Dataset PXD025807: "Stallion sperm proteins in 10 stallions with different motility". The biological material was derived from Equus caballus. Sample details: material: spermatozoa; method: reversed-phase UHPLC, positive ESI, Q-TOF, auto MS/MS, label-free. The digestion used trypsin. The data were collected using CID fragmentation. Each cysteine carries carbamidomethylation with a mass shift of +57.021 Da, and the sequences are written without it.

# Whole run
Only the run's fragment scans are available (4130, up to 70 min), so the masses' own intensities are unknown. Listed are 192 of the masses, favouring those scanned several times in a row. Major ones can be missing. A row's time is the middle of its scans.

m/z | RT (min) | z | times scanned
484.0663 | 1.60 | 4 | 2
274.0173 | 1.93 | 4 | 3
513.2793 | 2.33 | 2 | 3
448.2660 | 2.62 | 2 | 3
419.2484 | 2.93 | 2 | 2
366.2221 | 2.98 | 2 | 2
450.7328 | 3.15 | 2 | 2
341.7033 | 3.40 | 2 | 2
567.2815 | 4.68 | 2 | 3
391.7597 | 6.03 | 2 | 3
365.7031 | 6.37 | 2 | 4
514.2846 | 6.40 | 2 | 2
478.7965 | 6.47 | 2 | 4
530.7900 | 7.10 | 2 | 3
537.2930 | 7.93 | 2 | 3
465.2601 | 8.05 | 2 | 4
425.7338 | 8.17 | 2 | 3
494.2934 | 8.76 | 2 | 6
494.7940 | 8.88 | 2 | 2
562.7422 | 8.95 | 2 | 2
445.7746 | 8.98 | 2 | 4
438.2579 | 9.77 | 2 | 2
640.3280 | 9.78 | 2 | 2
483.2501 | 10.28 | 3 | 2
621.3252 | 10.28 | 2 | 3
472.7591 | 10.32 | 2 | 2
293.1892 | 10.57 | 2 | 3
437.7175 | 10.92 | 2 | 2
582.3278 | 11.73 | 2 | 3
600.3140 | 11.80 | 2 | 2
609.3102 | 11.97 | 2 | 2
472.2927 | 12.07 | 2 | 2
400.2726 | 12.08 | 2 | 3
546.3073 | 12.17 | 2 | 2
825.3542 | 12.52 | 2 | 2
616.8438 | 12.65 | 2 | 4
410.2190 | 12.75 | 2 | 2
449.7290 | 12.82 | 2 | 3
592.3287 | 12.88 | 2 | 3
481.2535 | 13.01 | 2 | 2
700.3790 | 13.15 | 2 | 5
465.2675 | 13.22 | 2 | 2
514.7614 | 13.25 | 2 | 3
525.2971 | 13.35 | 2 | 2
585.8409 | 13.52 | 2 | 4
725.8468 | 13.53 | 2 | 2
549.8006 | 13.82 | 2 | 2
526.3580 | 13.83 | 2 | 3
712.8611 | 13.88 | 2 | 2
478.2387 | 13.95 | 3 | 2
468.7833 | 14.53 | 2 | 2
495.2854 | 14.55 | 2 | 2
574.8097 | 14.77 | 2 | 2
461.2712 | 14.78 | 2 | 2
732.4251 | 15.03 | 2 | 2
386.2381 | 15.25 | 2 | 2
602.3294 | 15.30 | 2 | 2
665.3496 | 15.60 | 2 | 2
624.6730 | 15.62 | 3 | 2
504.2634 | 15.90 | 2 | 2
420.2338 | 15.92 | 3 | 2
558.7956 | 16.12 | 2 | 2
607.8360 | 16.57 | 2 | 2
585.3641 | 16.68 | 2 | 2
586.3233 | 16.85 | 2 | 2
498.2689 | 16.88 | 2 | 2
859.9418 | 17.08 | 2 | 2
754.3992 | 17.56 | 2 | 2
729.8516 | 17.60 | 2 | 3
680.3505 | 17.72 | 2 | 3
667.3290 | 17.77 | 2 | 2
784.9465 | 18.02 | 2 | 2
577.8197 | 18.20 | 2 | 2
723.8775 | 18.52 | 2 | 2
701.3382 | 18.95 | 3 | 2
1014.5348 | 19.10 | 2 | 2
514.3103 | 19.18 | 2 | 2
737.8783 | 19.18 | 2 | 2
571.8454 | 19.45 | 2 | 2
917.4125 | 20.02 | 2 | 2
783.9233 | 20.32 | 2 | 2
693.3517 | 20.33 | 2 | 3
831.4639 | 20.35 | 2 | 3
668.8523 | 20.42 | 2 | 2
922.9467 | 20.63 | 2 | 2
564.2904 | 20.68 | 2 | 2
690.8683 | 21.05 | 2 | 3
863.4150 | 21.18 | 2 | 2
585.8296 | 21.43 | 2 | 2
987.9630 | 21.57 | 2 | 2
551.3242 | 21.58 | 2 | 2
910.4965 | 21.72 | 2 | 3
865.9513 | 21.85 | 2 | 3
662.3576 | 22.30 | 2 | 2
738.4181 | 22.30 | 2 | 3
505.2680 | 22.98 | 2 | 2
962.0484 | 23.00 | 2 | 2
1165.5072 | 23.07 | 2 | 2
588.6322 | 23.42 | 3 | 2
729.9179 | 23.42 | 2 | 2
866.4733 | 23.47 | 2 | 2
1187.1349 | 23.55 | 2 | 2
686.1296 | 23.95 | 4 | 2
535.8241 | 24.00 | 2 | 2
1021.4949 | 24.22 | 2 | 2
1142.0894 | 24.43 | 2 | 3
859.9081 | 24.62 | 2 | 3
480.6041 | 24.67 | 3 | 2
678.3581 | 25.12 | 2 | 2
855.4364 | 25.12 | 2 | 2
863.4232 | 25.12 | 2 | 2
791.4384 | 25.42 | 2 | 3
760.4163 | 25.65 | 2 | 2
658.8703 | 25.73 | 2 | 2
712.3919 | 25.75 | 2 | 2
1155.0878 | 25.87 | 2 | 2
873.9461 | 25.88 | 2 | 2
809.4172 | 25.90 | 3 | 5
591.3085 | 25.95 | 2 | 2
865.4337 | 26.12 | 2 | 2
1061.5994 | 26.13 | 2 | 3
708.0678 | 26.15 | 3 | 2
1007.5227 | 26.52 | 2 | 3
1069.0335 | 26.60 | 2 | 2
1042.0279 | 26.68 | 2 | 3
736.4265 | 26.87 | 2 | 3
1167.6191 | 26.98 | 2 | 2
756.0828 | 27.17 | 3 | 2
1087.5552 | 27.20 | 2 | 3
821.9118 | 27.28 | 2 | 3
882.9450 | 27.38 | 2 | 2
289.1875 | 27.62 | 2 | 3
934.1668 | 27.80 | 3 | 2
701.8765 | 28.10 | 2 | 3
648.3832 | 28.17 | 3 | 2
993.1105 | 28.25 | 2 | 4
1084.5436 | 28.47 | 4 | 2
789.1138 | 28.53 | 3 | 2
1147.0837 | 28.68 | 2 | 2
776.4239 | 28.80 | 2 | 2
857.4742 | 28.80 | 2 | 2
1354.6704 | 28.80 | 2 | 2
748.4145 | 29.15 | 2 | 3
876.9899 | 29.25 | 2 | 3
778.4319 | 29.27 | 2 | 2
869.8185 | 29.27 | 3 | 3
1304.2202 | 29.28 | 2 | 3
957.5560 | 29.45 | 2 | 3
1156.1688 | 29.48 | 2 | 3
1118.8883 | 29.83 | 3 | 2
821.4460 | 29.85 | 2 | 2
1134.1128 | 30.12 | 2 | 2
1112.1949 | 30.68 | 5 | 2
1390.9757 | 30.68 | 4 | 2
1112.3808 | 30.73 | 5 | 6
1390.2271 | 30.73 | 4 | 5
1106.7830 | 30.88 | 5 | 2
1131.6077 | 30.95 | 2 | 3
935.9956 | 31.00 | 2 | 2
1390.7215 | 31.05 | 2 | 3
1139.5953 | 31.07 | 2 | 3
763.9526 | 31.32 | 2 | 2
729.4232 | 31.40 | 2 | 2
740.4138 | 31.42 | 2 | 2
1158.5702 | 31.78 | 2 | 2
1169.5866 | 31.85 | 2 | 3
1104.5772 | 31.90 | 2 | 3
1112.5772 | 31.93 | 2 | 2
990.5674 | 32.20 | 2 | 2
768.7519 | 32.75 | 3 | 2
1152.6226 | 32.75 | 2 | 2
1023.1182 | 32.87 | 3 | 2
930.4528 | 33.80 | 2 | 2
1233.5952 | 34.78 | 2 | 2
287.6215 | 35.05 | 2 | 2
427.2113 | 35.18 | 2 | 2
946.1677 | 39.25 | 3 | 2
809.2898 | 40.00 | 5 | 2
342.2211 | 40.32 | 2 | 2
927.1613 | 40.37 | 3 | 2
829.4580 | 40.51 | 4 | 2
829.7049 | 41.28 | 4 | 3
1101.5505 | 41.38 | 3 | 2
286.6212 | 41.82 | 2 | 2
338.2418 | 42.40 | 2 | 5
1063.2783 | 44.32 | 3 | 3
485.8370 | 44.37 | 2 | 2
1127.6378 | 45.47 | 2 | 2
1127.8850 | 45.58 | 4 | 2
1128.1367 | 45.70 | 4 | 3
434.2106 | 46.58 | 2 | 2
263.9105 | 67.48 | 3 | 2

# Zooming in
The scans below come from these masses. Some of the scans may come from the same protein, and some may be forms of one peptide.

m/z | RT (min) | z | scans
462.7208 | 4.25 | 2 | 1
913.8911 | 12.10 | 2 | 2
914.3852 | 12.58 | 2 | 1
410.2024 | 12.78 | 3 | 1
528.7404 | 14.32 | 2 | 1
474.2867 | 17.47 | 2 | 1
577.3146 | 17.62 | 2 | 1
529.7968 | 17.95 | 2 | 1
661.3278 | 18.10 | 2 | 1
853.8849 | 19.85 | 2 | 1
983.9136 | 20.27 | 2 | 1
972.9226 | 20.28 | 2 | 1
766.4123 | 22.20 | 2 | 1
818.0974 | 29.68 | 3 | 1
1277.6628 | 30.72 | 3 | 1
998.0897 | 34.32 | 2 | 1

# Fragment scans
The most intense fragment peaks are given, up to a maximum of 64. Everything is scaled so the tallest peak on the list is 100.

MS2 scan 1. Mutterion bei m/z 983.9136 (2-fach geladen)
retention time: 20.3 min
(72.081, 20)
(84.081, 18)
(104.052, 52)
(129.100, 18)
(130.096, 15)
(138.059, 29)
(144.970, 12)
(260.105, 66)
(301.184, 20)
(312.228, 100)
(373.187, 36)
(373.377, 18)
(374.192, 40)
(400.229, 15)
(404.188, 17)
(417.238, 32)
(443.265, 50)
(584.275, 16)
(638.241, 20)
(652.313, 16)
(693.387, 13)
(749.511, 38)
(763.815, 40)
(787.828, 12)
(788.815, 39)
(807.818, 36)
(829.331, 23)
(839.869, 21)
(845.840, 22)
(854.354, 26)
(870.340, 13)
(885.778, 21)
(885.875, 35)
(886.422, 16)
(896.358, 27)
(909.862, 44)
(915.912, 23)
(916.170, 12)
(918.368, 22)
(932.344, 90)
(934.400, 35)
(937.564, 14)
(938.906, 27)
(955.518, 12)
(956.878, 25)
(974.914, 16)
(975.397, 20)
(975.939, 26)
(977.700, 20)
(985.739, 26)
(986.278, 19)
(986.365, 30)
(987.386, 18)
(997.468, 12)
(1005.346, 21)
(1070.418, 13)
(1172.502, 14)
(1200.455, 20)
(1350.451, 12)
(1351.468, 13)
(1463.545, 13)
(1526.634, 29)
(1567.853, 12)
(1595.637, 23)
Candidate peptides: no reliable match

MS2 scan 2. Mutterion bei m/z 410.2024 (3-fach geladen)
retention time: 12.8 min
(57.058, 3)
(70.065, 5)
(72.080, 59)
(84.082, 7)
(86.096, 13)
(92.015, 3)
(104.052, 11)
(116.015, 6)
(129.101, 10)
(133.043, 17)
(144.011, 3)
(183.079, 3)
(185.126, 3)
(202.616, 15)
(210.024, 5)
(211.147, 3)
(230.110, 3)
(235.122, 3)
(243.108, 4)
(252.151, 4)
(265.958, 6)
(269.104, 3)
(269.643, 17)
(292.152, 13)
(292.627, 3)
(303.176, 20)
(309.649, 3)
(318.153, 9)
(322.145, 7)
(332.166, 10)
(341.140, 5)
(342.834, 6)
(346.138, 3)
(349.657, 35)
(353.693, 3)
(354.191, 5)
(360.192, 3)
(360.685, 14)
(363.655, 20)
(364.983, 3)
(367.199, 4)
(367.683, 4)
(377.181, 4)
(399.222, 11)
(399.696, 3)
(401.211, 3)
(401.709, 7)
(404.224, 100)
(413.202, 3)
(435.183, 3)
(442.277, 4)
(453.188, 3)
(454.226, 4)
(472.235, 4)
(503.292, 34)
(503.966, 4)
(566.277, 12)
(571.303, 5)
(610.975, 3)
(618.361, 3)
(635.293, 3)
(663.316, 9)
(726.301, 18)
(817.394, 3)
Candidate peptides: {"SPHMLCVTQR": "98%"}
From: Zona pellucida binding protein (ZPBP, A0A3Q2GWC0)
Assigned peaks: imm(P) = 70.065 | imm(V) = 72.080 | imm(L/I) = 86.096 | imm(M) = 104.052 | imm(C(cam)) = 133.043 | y3 2+ = 202.616 | y4 2+ = 252.151 | int(HM) = 269.104 | y2 = 303.176 | b3 = 322.145 | y5 2+ = 332.166 | b6 2+ = 363.655 | y3 = 404.224 | b4-H2O = 435.183 | b4 = 453.188 | y7 2+ = 454.226 | y4 = 503.292 | b5 = 566.277 | y5 = 663.316 | b6 = 726.301

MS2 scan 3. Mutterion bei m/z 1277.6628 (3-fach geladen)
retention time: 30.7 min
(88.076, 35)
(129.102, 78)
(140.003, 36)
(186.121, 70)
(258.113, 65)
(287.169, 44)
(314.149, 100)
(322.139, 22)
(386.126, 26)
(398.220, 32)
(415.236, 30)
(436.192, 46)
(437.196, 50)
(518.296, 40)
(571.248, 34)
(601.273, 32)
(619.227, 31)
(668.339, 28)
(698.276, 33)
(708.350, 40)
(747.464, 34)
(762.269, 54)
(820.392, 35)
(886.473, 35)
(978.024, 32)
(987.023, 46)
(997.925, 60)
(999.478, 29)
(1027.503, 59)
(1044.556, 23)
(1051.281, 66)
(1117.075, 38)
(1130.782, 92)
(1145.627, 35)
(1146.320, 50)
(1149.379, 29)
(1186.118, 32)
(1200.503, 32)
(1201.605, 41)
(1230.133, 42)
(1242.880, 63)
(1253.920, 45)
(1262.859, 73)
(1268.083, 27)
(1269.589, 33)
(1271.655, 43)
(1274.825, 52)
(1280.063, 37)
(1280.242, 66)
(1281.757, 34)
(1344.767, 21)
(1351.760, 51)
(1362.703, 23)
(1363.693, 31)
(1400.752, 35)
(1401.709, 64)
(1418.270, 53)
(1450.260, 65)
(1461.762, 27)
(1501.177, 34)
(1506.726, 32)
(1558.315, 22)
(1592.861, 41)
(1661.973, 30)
Candidate peptides: {"GYTGKPITDVINIGIGGSDLGPLMVTEALKPYSSGGPR": "60%", "something unlisted": "40%"}
From: Glucose-6-phosphate isomerase (GPI, A0A9L0SXU9), if the peptide is right
Assigned peaks: b3 = 322.139 | y8 = 820.392 | b20-NH3 2+ = 978.024 | y19 2+ = 987.023 | y20 2+ = 1044.556 | b11 = 1145.627 | y24 2+ = 1201.605 | y25 2+ = 1230.133 | p-H2O 3+ = 1271.655 | y13 = 1362.703 | y14 = 1461.762

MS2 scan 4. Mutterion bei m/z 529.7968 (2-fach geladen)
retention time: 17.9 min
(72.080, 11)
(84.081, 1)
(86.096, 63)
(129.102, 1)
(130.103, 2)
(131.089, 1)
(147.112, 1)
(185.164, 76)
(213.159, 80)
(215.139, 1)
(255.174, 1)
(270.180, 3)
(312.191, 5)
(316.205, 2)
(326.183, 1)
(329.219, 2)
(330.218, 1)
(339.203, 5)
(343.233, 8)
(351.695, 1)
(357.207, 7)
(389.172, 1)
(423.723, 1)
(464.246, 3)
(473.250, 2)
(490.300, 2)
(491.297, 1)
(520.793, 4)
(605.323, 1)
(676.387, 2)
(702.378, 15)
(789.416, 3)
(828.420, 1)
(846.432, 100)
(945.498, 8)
Candidate peptides: {"IVGSPDFPVK": "99%"}
From: Zona pellucida binding protein (ZPBP, A0A3Q2GWC0)
Assigned peaks: imm(V) = 72.080 | imm(K-NH3) = 84.081 | imm(L/I) = 86.096 | y1-H2O = 129.102 | y1 = 147.112 | a2 = 185.164 | b2 = 213.159 | b3 = 270.180 | a4 = 329.219 | b4-H2O = 339.203 | y3 = 343.233 | y6 2+ = 351.695 | b4 = 357.207 | y8 2+ = 423.723 | y9-H2O 2+ = 464.246 | y9 2+ = 473.250 | y4 = 490.300 | p-H2O 2+ = 520.793 | y5 = 605.323 | y6 = 702.378 | y7 = 789.416 | y8-H2O = 828.420 | y8 = 846.432 | y9 = 945.498

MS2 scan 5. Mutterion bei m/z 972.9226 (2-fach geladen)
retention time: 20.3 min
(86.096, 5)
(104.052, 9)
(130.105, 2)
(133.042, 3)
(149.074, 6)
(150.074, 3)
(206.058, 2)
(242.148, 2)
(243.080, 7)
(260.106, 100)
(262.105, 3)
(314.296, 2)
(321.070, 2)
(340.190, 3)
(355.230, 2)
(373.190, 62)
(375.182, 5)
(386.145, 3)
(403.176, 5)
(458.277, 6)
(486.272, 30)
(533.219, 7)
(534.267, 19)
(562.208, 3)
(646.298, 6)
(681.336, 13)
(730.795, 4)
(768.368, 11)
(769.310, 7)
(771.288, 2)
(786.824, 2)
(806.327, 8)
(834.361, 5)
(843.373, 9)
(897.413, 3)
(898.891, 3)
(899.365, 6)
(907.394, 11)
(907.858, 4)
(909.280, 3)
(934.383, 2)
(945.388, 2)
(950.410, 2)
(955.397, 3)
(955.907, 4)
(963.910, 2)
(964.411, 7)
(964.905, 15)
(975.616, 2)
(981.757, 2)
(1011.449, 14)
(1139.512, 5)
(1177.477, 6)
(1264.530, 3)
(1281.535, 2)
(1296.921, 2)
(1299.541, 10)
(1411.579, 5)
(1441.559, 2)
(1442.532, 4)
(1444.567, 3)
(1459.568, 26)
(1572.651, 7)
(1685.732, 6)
Candidate peptides: {"MQIICCQNESFCNKI": "99%"}
From: Acrosomal vesicle protein 1 (ACRV1, A0A3Q2I040)
Assigned peaks: imm(L/I) = 86.096 | imm(M) = 104.052 | imm(C(cam)) = 133.042 | int(QI) = 242.148 | b2-NH3 = 243.080 | b2 = 260.106 | int(CC) = 321.070 | int(QII) = 355.230 | b3 = 373.190 | int(CNK) = 403.176 | a4 = 458.277 | b4 = 486.272 | y4 = 534.267 | int(ICCQ) = 562.208 | b5 = 646.298 | y5 = 681.336 | y6 = 768.368 | y12 2+ = 786.824 | b6 = 806.327 | y13-H2O 2+ = 834.361 | y13 2+ = 843.373 | y7 = 897.413 | y14-NH3 2+ = 898.891 | b7 = 934.383 | p-H2O 2+ = 963.910 | p-NH3 2+ = 964.411 | p-NH3 2+ iso1 = 964.905 | y8 = 1011.449 | y9 = 1139.512 | b9 = 1177.477 | b10 = 1264.530 | y10-H2O = 1281.535 | y10 = 1299.541 | b11 = 1411.579 | y11-H2O = 1441.559 | y11-NH3 = 1442.532 | y11 = 1459.568 | y12 = 1572.651 | y13 = 1685.732

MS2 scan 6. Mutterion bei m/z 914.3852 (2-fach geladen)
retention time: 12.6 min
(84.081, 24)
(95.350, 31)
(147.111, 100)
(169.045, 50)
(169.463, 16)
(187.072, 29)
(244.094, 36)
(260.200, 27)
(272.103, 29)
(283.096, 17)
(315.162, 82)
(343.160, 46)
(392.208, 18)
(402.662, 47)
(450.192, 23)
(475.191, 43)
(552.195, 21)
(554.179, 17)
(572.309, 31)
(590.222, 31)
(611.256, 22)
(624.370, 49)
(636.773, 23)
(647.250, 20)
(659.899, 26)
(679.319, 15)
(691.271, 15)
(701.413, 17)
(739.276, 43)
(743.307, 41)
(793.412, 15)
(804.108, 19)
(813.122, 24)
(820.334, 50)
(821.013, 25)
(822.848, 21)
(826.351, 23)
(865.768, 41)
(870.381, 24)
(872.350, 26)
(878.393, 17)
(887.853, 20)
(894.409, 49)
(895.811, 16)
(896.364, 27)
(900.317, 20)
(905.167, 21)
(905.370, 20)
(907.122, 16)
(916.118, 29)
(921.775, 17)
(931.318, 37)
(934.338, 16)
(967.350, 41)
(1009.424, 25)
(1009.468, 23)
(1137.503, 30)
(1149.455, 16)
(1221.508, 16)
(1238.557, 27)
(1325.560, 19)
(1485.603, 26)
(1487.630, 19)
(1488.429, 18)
Candidate peptides: {"GEGVCSTQN[Deamidated]SQQCMLK": "95%"}
From: Acrosomal vesicle protein 1 (ACRV1, A0A3Q2I040)
Assigned peaks: imm(K-NH3) = 84.081 | y1 = 147.111 | b2 = 187.072 | b3 = 244.094 | y2 = 260.200 | b4 = 343.160 | b6 = 590.222 | y10-NH3 2+ = 611.256 | y5 = 679.319 | b7 = 691.271 | y12 2+ = 743.307 | y7 = 894.409 | p-H2O 2+ = 905.370 | b9 = 934.338 | y8 = 1009.424 | y9 = 1137.503 | b11 = 1149.455 | y10-NH3 = 1221.508 | y10 = 1238.557 | y11 = 1325.560 | y12 = 1485.603

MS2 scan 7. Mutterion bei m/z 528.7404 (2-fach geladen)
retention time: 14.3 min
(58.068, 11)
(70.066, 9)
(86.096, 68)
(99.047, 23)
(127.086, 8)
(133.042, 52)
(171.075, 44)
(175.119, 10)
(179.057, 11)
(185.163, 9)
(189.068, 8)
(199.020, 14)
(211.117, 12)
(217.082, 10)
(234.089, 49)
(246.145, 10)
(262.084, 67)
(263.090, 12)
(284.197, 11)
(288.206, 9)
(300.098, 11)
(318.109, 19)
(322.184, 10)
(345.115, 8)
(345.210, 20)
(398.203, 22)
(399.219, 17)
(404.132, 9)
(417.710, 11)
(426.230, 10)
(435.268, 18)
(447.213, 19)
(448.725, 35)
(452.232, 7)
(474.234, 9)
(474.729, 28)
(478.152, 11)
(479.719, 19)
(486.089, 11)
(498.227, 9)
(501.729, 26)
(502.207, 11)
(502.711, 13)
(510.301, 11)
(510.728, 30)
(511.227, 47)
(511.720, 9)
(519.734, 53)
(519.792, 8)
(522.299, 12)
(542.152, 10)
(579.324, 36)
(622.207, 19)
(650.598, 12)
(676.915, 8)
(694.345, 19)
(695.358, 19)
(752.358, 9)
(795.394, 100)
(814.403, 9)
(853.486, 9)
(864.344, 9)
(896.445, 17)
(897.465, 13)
Candidate peptides: {"CTTDGSLFR": "99%"}
From: Seminal plasma protein HSP-1 (P81121)
Assigned peaks: imm(L/I) = 86.096 | a1 = 133.042 | y1 = 175.119 | int(TD) = 217.082 | a2 = 234.089 | b2 = 262.084 | y2 = 322.184 | b3-H2O = 345.115 | y7 2+ = 398.203 | y3 = 435.268 | y8 2+ = 448.725 | b4 = 478.152 | p-H2O 2+ = 519.734 | y4 = 522.299 | y5 = 579.324 | b6 = 622.207 | y6 = 694.345 | y7 = 795.394 | b8-H2O = 864.344 | y8 = 896.445

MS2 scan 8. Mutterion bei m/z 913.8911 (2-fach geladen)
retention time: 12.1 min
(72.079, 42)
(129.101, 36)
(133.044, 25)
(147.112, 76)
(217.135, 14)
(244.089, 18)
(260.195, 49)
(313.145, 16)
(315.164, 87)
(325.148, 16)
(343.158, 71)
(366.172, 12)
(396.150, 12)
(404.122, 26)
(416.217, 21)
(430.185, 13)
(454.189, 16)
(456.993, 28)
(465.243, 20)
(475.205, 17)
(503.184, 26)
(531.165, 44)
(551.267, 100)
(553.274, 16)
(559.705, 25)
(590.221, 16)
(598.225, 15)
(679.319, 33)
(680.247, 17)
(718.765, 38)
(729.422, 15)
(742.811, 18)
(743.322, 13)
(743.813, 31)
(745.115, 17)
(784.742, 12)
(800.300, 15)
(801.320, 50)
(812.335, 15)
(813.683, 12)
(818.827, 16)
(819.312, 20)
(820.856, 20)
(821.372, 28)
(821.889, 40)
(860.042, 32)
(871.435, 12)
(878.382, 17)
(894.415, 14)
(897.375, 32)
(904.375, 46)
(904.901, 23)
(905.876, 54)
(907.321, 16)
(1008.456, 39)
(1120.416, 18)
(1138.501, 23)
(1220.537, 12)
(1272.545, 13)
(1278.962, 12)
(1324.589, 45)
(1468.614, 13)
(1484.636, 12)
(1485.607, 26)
Relative to scan 6, this peptide measures about 0.99 Da lighter. The peaks in common include that scan's b3, b4, b6, y1, y2, y5 and y7. Moved by the same mass, divided by the ion's charge: that scan's y8 to 1008.456, y11 to 1324.589, y12 to 1484.636, y12 2+ to 742.811.
Candidate peptides: {"GEGVCSTQNSQQCMLK": "99%"}
From: Acrosomal vesicle protein 1 (ACRV1, A0A3Q2I040)
Assigned peaks: imm(V) = 72.079 | y1-H2O = 129.101 | imm(C(cam)) = 133.044 | y1 = 147.112 | b3 = 244.089 | y2 = 260.195 | a4 = 315.164 | b4-H2O = 325.148 | b4 = 343.158 | b5 = 503.184 | y4 = 551.267 | b6 = 590.221 | y5 = 679.319 | y12 2+ = 742.811 | b8-H2O = 801.320 | y14-NH3 2+ = 812.335 | b8 = 819.312 | y14 2+ = 820.856 | y7 = 894.415 | p-H2O 2+ = 904.901 | y8 = 1008.456 | y10-NH3 = 1220.537 | y11 = 1324.589 | y12 = 1484.636

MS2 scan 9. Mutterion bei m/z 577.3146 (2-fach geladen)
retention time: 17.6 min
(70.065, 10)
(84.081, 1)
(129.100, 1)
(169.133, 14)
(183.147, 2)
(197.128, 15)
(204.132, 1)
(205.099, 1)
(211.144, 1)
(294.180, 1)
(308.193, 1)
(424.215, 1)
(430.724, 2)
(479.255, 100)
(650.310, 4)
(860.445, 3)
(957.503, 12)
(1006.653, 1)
Candidate peptides: no confident match

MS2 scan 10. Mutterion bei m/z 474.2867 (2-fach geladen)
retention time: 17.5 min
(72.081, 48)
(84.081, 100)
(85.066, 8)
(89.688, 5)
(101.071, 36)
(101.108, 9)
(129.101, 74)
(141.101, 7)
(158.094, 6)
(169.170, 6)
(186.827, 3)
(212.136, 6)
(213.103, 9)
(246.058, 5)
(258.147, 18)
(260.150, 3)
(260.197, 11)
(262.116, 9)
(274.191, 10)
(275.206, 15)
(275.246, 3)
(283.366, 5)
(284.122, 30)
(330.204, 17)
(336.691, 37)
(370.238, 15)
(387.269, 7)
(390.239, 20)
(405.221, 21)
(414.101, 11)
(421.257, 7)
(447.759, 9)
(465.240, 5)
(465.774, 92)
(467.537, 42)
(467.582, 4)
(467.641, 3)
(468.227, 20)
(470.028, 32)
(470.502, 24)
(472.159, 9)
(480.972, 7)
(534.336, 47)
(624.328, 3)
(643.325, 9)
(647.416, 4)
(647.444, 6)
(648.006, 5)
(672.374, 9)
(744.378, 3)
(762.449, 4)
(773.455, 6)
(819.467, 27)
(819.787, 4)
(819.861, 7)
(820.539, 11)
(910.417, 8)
Candidate peptides: {"KGDIFLVR": "99%"}
From: Transitional endoplasmic reticulum ATPase (VCP, A0A3Q2HWP9)
Assigned peaks: imm(V) = 72.081 | imm(K-NH3) = 84.081 | a1 = 101.108 | y1-NH3 = 158.094 | y2 = 274.191 | b3-NH3 = 284.122 | y3-NH3 = 370.238 | y3 = 387.269 | p-NH3 2+ = 465.774 | y4 = 534.336 | y5 = 647.416 | y6 = 762.449 | b7 = 773.455 | y7 = 819.467

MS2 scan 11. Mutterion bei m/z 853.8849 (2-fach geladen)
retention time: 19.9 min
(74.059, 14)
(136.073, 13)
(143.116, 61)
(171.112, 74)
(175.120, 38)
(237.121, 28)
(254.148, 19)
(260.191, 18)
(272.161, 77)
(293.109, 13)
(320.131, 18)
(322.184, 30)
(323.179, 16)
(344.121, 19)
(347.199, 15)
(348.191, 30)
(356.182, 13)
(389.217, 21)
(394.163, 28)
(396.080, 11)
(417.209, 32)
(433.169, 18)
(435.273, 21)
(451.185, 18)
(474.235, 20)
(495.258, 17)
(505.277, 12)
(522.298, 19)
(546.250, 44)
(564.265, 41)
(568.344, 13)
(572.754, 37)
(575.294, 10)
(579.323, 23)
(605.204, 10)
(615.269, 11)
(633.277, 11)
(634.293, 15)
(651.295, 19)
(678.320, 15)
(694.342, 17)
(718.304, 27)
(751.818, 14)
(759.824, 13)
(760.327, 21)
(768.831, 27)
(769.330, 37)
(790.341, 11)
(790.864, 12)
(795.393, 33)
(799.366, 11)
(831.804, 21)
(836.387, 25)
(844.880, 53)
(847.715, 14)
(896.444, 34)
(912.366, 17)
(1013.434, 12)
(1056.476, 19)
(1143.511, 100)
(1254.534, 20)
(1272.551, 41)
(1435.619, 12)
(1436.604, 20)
Against scan 7, the neutral mass is about 650.29 Da heavier. The peaks in common include that scan's y1, y2, y3, y4, y5, y6, y7 and y8. Shifted by that mass: that scan's b2 to 912.366 (b8 here).
Candidate peptides: {"GLTYESCTTDGSLFR": "99%"}
From: a variant or close relative of Seminal plasma protein HSP-1 (P81121)
Assigned peaks: imm(T) = 74.059 | imm(Y) = 136.073 | a2 = 143.116 | b2 = 171.112 | y1 = 175.120 | b3-H2O = 254.148 | b3 = 272.161 | y2 = 322.184 | int(SLF) = 348.191 | b4-H2O = 417.209 | y3 = 435.273 | y4-NH3 = 505.277 | y4 = 522.298 | b5-H2O = 546.250 | b5 = 564.265 | y5 = 579.323 | b6-H2O = 633.277 | b6 = 651.295 | y6 = 694.342 | y12 2+ = 718.304 | y13-H2O 2+ = 759.824 | y13-NH3 2+ = 760.327 | y13 2+ = 768.831 | y13 2+ iso1 = 769.330 | y7 = 795.393 | p-H2O 2+ = 844.880 | y8 = 896.444 | b8 = 912.366 | b9 = 1013.434 | y9 = 1056.476 | y10 = 1143.511 | y11-H2O = 1254.534 | y11 = 1272.551 | y12 = 1435.619

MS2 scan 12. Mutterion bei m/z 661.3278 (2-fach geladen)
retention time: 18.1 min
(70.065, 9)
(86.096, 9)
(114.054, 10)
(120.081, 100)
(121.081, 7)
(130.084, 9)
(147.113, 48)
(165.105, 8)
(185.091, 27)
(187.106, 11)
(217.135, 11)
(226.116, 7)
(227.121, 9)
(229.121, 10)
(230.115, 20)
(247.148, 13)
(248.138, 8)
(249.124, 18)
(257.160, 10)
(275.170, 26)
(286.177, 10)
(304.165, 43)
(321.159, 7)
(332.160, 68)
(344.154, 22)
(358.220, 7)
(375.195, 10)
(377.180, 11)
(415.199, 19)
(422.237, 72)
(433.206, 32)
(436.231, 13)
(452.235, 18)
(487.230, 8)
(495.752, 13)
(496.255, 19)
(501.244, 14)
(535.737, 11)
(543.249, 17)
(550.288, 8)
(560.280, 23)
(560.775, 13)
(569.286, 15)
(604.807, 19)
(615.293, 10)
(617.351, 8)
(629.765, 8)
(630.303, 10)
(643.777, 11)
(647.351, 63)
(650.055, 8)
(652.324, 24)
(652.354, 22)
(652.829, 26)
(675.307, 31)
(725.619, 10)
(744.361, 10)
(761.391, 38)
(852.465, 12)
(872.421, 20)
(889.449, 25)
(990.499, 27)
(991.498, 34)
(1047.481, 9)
Candidate peptides: {"[Acetyl]-AAFTQNPQFQK": "99%"}
From: Glucose-6-phosphate isomerase (GPI, A0A9L0SXU9)
Assigned peaks: imm(P) = 70.065 | b1 = 114.054 | imm(F) = 120.081 | y1-NH3 = 130.084 | y1 = 147.113 | b2 = 185.091 | int(PQ) = 226.116 | int(TQ) = 230.115 | int(FT) = 249.124 | y2-H2O = 257.160 | y2 = 275.170 | a3 = 304.165 | b3 = 332.160 | int(TQN) = 344.154 | int(FTQ) = 377.180 | b4-H2O = 415.199 | y3 = 422.237 | b4 = 433.206 | int(NPQF) = 487.230 | y8 2+ = 495.752 | int(PQFQ) = 501.244 | b5-H2O = 543.249 | y4 = 550.288 | y9-H2O 2+ = 560.280 | y9-NH3 2+ = 560.775 | y9 2+ = 569.286 | y10 2+ = 604.807 | y5 = 647.351 | p-H2O 2+ = 652.324 | p-H2O 2+ iso1 = 652.829 | b6 = 675.307 | y6-NH3 = 744.361 | y6 = 761.391 | y7-NH3 = 872.421 | y7 = 889.449 | y8 = 990.499 | b9 = 1047.481

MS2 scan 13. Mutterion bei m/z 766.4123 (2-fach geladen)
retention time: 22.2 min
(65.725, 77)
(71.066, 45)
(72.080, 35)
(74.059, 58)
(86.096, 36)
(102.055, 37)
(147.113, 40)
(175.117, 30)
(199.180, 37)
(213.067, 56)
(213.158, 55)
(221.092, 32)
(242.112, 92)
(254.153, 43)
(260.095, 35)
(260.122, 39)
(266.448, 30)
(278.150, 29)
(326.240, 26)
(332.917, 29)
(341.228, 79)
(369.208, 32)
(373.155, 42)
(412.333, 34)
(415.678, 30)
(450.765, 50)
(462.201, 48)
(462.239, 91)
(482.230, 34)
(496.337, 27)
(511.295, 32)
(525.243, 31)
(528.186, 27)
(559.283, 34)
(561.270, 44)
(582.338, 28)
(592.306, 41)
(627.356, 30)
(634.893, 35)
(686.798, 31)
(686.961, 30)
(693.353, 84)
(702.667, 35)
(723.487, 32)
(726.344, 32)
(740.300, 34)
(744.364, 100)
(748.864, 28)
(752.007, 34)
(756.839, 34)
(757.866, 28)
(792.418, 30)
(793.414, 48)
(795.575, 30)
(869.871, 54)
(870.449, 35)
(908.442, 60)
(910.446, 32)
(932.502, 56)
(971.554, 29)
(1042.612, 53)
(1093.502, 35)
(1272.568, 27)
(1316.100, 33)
Candidate peptides: {"VLLLDGEVTPYANK": "80%", "something unlisted": "20%"}
Assigned peaks: imm(V) = 72.080 | imm(T) = 74.059 | imm(L/I) = 86.096 | imm(E) = 102.055 | y1 = 147.113 | b2 = 213.158 | b3 = 326.240 | y5 = 592.306 | y6 = 693.353 | y7 = 792.418 | y10 = 1093.502
Probably co-isolated: SATMVAAYLIQVHK/2 at m/z 766.42, with b3 = 260.122 | y4 = 511.295 | b6 = 561.270 | b9 = 908.442 | y8 = 971.554

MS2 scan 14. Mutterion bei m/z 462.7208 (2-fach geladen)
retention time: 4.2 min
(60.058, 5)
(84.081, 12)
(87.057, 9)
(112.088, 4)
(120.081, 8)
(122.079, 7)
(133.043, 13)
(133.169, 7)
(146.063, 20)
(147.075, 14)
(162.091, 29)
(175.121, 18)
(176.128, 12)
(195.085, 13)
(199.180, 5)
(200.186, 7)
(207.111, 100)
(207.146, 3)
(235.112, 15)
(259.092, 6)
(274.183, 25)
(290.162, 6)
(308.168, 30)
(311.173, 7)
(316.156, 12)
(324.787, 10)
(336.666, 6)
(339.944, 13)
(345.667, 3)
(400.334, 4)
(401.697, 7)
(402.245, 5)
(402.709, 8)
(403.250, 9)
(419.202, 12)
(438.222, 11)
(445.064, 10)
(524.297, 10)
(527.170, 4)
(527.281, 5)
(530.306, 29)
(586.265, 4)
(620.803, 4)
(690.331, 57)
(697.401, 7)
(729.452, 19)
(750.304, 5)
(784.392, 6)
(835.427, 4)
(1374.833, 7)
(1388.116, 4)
Candidate peptides: {"SFCQQVR": "99%"}
From: Glucose-6-phosphate isomerase (GPI, A0A9L0SXU9)
Assigned peaks: imm(R-NH3) = 112.088 | imm(F) = 120.081 | imm(C(cam)) = 133.043 | y1 = 175.121 | a2 = 207.111 | b2 = 235.112 | y2 = 274.183 | y5 2+ = 345.667 | y3 = 402.245 | y6 2+ = 419.202 | y4 = 530.306 | y5 = 690.331

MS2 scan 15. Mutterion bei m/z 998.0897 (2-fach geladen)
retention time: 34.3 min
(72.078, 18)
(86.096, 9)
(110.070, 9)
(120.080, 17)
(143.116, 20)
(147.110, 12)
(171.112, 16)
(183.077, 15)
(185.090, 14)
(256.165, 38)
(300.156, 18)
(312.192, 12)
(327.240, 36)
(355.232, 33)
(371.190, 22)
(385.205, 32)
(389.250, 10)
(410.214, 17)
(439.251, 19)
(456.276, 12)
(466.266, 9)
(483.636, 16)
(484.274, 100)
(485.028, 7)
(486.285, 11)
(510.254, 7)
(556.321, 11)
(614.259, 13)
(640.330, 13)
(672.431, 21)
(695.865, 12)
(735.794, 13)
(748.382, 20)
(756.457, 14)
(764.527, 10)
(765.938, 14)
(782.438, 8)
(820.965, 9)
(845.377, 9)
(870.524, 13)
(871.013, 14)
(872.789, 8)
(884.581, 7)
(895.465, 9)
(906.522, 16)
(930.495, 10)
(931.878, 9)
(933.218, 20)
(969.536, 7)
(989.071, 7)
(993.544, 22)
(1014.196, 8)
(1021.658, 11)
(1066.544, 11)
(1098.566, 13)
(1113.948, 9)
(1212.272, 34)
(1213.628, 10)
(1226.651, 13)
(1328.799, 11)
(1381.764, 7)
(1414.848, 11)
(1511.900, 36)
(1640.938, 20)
Candidate peptides: {"ALAVEPSLTTQVLGLLLEK": "90%"}
From: Maestro heat like repeat family member 1 (MROH1, A0A9L0QY36)
Assigned peaks: imm(V) = 72.078 | imm(L/I) = 86.096 | y1 = 147.110 | b3 = 256.165 | int(AVE) = 300.156 | a4 = 327.240 | b4 = 355.232 | a5 = 456.276 | b5-H2O = 466.266 | b5 = 484.274 | y6 = 672.431 | y14 2+ = 756.457 | y15 2+ = 820.965 | y16 2+ = 870.524 | y8 = 884.581 | p-H2O 2+ = 989.071 | y13 = 1414.848 | y14 = 1511.900 | y15 = 1640.938

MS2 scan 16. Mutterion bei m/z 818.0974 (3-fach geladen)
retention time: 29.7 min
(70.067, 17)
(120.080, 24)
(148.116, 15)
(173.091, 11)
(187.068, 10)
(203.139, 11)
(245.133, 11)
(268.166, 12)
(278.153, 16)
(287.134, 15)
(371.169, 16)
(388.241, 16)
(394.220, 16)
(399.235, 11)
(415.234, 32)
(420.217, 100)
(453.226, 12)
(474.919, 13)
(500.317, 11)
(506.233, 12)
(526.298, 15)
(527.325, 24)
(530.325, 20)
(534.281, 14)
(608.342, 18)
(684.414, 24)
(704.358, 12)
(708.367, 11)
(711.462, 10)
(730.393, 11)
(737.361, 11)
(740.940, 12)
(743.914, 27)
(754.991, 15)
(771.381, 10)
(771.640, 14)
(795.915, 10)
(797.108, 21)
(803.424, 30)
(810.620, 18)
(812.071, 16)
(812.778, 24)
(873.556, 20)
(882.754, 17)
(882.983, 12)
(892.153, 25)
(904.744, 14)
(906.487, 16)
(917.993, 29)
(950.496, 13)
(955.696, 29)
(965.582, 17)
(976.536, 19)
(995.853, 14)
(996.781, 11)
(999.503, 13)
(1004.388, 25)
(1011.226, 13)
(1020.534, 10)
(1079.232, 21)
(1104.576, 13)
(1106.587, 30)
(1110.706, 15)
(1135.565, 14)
Candidate peptides: {"PFQLVVLGASGFTGQFVTEEVAR": "90%"}
From: Saccharopine dehydrogenase-like oxidoreductase (SCCPDH, F6VHF2)
Assigned peaks: imm(P) = 70.067 | imm(F) = 120.080 | b6 = 684.414 | y6 = 704.358 | y7 = 803.424 | y8 = 950.496 | y21 2+ = 1104.576 | y10 = 1135.565

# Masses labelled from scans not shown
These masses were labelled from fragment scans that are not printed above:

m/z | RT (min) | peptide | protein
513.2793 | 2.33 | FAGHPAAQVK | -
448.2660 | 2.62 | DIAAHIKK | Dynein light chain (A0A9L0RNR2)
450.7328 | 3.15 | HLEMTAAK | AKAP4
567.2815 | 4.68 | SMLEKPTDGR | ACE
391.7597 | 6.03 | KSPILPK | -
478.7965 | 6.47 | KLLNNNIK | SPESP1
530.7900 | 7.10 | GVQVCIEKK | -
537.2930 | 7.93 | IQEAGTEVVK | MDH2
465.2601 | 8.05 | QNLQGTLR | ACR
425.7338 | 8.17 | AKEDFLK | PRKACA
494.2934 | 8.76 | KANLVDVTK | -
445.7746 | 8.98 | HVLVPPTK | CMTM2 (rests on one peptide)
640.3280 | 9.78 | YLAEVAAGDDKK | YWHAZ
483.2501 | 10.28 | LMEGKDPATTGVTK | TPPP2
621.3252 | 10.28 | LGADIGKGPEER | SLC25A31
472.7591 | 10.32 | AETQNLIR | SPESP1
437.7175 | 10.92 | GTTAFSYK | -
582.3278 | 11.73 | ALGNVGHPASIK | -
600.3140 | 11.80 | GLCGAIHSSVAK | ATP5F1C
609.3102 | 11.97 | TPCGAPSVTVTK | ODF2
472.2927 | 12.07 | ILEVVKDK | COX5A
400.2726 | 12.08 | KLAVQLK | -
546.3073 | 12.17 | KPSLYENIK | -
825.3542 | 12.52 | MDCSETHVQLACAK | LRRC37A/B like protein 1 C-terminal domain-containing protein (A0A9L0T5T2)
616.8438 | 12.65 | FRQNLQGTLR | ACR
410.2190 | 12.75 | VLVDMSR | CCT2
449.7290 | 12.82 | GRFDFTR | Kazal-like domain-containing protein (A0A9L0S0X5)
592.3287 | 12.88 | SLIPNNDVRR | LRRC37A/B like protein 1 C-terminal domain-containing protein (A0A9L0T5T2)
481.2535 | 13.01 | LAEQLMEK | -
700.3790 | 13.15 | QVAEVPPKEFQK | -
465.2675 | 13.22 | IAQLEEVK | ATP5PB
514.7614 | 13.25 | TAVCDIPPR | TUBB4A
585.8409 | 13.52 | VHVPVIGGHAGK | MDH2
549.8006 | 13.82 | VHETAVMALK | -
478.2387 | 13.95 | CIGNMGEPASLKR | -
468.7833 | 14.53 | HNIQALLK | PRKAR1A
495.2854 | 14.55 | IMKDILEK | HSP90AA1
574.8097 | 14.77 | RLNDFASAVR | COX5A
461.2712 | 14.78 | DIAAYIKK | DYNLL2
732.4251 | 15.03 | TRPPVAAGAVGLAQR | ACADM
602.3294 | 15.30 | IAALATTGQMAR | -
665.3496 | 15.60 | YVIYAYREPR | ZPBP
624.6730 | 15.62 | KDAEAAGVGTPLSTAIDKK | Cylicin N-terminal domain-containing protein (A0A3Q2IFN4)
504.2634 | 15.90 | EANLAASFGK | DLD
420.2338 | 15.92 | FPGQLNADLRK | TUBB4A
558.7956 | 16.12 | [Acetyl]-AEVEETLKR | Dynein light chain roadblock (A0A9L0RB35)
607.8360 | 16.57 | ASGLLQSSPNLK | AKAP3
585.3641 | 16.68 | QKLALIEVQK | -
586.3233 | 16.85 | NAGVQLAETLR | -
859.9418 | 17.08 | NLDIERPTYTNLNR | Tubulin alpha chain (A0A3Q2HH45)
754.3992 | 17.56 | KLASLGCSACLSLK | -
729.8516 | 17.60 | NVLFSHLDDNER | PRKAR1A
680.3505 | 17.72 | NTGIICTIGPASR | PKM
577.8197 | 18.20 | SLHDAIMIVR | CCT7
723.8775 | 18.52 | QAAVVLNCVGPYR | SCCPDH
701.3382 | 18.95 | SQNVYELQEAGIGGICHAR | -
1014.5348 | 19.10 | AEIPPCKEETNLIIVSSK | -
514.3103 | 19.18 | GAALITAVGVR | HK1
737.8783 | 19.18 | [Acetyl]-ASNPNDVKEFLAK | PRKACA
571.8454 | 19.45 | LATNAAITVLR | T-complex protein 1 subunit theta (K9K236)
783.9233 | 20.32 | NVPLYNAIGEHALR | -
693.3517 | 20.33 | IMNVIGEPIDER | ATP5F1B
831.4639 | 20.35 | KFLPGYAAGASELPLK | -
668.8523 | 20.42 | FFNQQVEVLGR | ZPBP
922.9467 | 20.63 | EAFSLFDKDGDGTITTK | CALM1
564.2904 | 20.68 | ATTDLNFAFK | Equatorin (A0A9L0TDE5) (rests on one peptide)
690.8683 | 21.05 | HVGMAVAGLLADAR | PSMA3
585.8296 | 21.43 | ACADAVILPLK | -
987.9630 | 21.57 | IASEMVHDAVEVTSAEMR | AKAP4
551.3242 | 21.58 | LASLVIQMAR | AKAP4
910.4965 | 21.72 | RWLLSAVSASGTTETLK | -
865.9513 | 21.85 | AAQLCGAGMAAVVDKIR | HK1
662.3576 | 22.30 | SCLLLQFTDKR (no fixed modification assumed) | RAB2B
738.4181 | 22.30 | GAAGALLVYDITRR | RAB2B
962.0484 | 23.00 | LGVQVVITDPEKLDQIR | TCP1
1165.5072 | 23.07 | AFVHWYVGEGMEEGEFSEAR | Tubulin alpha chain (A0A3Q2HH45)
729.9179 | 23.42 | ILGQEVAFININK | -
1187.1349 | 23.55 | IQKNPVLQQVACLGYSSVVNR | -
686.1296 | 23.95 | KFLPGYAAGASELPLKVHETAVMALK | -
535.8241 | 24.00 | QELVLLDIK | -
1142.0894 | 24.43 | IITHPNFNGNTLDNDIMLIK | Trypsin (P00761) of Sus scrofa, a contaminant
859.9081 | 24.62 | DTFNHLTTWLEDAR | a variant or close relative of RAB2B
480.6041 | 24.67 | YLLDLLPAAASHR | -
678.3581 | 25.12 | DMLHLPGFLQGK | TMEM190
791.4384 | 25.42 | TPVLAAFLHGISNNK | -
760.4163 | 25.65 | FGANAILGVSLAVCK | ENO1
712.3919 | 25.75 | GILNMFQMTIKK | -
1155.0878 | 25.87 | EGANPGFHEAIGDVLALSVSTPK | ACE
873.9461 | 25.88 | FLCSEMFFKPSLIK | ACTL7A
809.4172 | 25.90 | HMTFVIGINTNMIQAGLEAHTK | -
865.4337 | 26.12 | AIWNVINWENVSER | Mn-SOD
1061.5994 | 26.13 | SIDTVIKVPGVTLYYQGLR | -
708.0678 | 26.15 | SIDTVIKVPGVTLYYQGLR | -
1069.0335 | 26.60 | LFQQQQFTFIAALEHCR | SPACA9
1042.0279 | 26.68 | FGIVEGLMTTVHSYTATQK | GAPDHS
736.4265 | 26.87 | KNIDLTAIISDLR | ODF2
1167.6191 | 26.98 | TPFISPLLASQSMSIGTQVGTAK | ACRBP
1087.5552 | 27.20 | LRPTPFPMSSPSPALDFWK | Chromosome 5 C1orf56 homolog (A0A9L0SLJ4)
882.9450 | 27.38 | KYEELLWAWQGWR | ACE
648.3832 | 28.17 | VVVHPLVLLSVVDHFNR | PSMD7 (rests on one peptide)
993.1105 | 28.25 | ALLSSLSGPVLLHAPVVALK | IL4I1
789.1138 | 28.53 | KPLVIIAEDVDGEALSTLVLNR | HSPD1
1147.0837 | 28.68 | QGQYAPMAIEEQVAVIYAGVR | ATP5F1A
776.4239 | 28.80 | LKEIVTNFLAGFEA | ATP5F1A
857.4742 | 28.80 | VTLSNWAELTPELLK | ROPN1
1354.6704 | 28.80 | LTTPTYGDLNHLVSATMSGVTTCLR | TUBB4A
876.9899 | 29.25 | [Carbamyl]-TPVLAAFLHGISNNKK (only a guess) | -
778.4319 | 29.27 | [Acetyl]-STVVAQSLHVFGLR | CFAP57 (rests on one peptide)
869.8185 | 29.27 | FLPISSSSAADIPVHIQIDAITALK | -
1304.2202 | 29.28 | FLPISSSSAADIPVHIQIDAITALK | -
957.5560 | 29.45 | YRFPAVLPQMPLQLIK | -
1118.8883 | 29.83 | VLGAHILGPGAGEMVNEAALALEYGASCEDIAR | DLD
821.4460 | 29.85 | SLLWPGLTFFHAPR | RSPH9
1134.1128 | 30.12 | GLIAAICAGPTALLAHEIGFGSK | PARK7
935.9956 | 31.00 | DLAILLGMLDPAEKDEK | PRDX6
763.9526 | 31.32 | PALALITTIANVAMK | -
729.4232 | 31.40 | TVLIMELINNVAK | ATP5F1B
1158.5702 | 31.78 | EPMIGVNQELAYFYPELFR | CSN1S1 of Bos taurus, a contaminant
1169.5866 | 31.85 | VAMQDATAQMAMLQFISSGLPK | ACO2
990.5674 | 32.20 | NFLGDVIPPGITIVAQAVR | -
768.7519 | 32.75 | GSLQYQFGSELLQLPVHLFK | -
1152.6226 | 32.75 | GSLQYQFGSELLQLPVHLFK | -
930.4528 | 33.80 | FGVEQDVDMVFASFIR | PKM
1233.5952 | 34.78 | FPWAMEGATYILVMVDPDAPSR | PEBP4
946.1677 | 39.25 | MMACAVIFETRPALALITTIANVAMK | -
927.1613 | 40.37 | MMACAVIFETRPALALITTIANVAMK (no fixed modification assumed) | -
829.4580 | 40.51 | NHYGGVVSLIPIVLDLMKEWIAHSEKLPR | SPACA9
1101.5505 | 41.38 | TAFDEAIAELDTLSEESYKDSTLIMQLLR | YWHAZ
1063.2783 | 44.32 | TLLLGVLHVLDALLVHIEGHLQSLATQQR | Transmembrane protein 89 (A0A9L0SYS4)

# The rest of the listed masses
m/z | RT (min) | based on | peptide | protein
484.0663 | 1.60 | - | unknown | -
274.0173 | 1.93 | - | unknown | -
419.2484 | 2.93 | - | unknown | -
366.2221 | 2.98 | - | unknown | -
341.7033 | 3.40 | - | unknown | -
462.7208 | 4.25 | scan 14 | SFCQQVR | GPI
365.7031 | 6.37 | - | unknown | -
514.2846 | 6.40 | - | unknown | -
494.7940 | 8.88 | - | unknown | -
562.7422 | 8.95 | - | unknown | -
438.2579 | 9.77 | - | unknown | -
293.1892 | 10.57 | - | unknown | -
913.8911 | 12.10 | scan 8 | GEGVCSTQNSQQCMLK | ACRV1
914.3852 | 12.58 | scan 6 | GEGVCSTQN[Deamidated]SQQCMLK | ACRV1
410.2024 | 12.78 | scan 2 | SPHMLCVTQR | ZPBP
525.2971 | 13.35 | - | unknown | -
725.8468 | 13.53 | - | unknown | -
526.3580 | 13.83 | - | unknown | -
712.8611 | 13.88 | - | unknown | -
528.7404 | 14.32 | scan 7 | CTTDGSLFR | Seminal plasma protein HSP-1 (P81121)
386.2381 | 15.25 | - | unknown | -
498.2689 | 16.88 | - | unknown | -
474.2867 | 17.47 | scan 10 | KGDIFLVR | VCP
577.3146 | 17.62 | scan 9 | unknown | -
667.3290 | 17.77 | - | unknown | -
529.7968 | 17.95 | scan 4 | IVGSPDFPVK | ZPBP
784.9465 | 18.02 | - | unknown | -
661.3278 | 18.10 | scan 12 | [Acetyl]-AAFTQNPQFQK | GPI
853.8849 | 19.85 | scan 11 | GLTYESCTTDGSLFR | a variant or close relative of Seminal plasma protein HSP-1 (P81121)
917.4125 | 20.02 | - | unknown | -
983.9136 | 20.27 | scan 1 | unknown | -
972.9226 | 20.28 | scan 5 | MQIICCQNESFCNKI | ACRV1
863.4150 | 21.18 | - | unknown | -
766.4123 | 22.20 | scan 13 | VLLLDGEVTPYANK (uncertain) | -
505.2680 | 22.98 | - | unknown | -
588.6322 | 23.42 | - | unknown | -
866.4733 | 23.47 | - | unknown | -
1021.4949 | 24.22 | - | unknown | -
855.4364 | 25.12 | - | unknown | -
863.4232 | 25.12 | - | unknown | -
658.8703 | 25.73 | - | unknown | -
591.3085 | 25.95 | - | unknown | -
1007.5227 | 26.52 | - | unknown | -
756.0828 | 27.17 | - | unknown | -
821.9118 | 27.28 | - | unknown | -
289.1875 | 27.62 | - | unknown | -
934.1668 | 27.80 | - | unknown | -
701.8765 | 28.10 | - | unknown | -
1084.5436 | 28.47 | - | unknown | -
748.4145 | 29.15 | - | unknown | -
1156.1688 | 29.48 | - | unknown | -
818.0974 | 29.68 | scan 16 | PFQLVVLGASGFTGQFVTEEVAR | SCCPDH
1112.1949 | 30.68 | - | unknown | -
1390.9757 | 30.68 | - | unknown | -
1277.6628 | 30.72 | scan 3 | GYTGKPITDVINIGIGGSDLGPLMVTEALKPYSSGGPR (uncertain) | GPI, if the peptide is right
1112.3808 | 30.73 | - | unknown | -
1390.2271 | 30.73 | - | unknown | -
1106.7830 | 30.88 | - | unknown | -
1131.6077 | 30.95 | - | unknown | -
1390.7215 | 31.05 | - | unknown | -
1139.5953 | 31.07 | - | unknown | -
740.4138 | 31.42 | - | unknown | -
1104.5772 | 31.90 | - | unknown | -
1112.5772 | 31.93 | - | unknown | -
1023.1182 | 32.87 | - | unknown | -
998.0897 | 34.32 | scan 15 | ALAVEPSLTTQVLGLLLEK | MROH1
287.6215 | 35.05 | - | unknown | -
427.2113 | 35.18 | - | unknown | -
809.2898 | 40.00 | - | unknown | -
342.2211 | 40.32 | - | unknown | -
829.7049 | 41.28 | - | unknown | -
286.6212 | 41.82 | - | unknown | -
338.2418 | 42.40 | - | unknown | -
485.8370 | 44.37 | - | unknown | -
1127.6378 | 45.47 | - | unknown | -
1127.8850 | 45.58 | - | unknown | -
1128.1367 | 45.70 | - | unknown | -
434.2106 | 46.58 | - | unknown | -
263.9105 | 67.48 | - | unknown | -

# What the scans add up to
- Scans 2 and 4: 2 peptides of Zona pellucida binding protein (ZPBP, A0A3Q2GWC0). These scans cover residues 195-204 and 213-222 of its 497 residues.
- Scans 5, 6 and 8: 2 peptides of Acrosomal vesicle protein 1 (ACRV1, A0A3Q2I040). These scans cover residues 133-148 and 179-193 of its 193 residues.
- Scans 7 and 11: 2 peptides of Seminal plasma protein HSP-1 (P81121) or of its close relatives.
- Scans 12 and 14: 2 peptides of Glucose-6-phosphate isomerase (GPI, A0A9L0SXU9). These scans cover residues 90-100 and 219-225 of its 646 residues. Scan 3 may belong here too.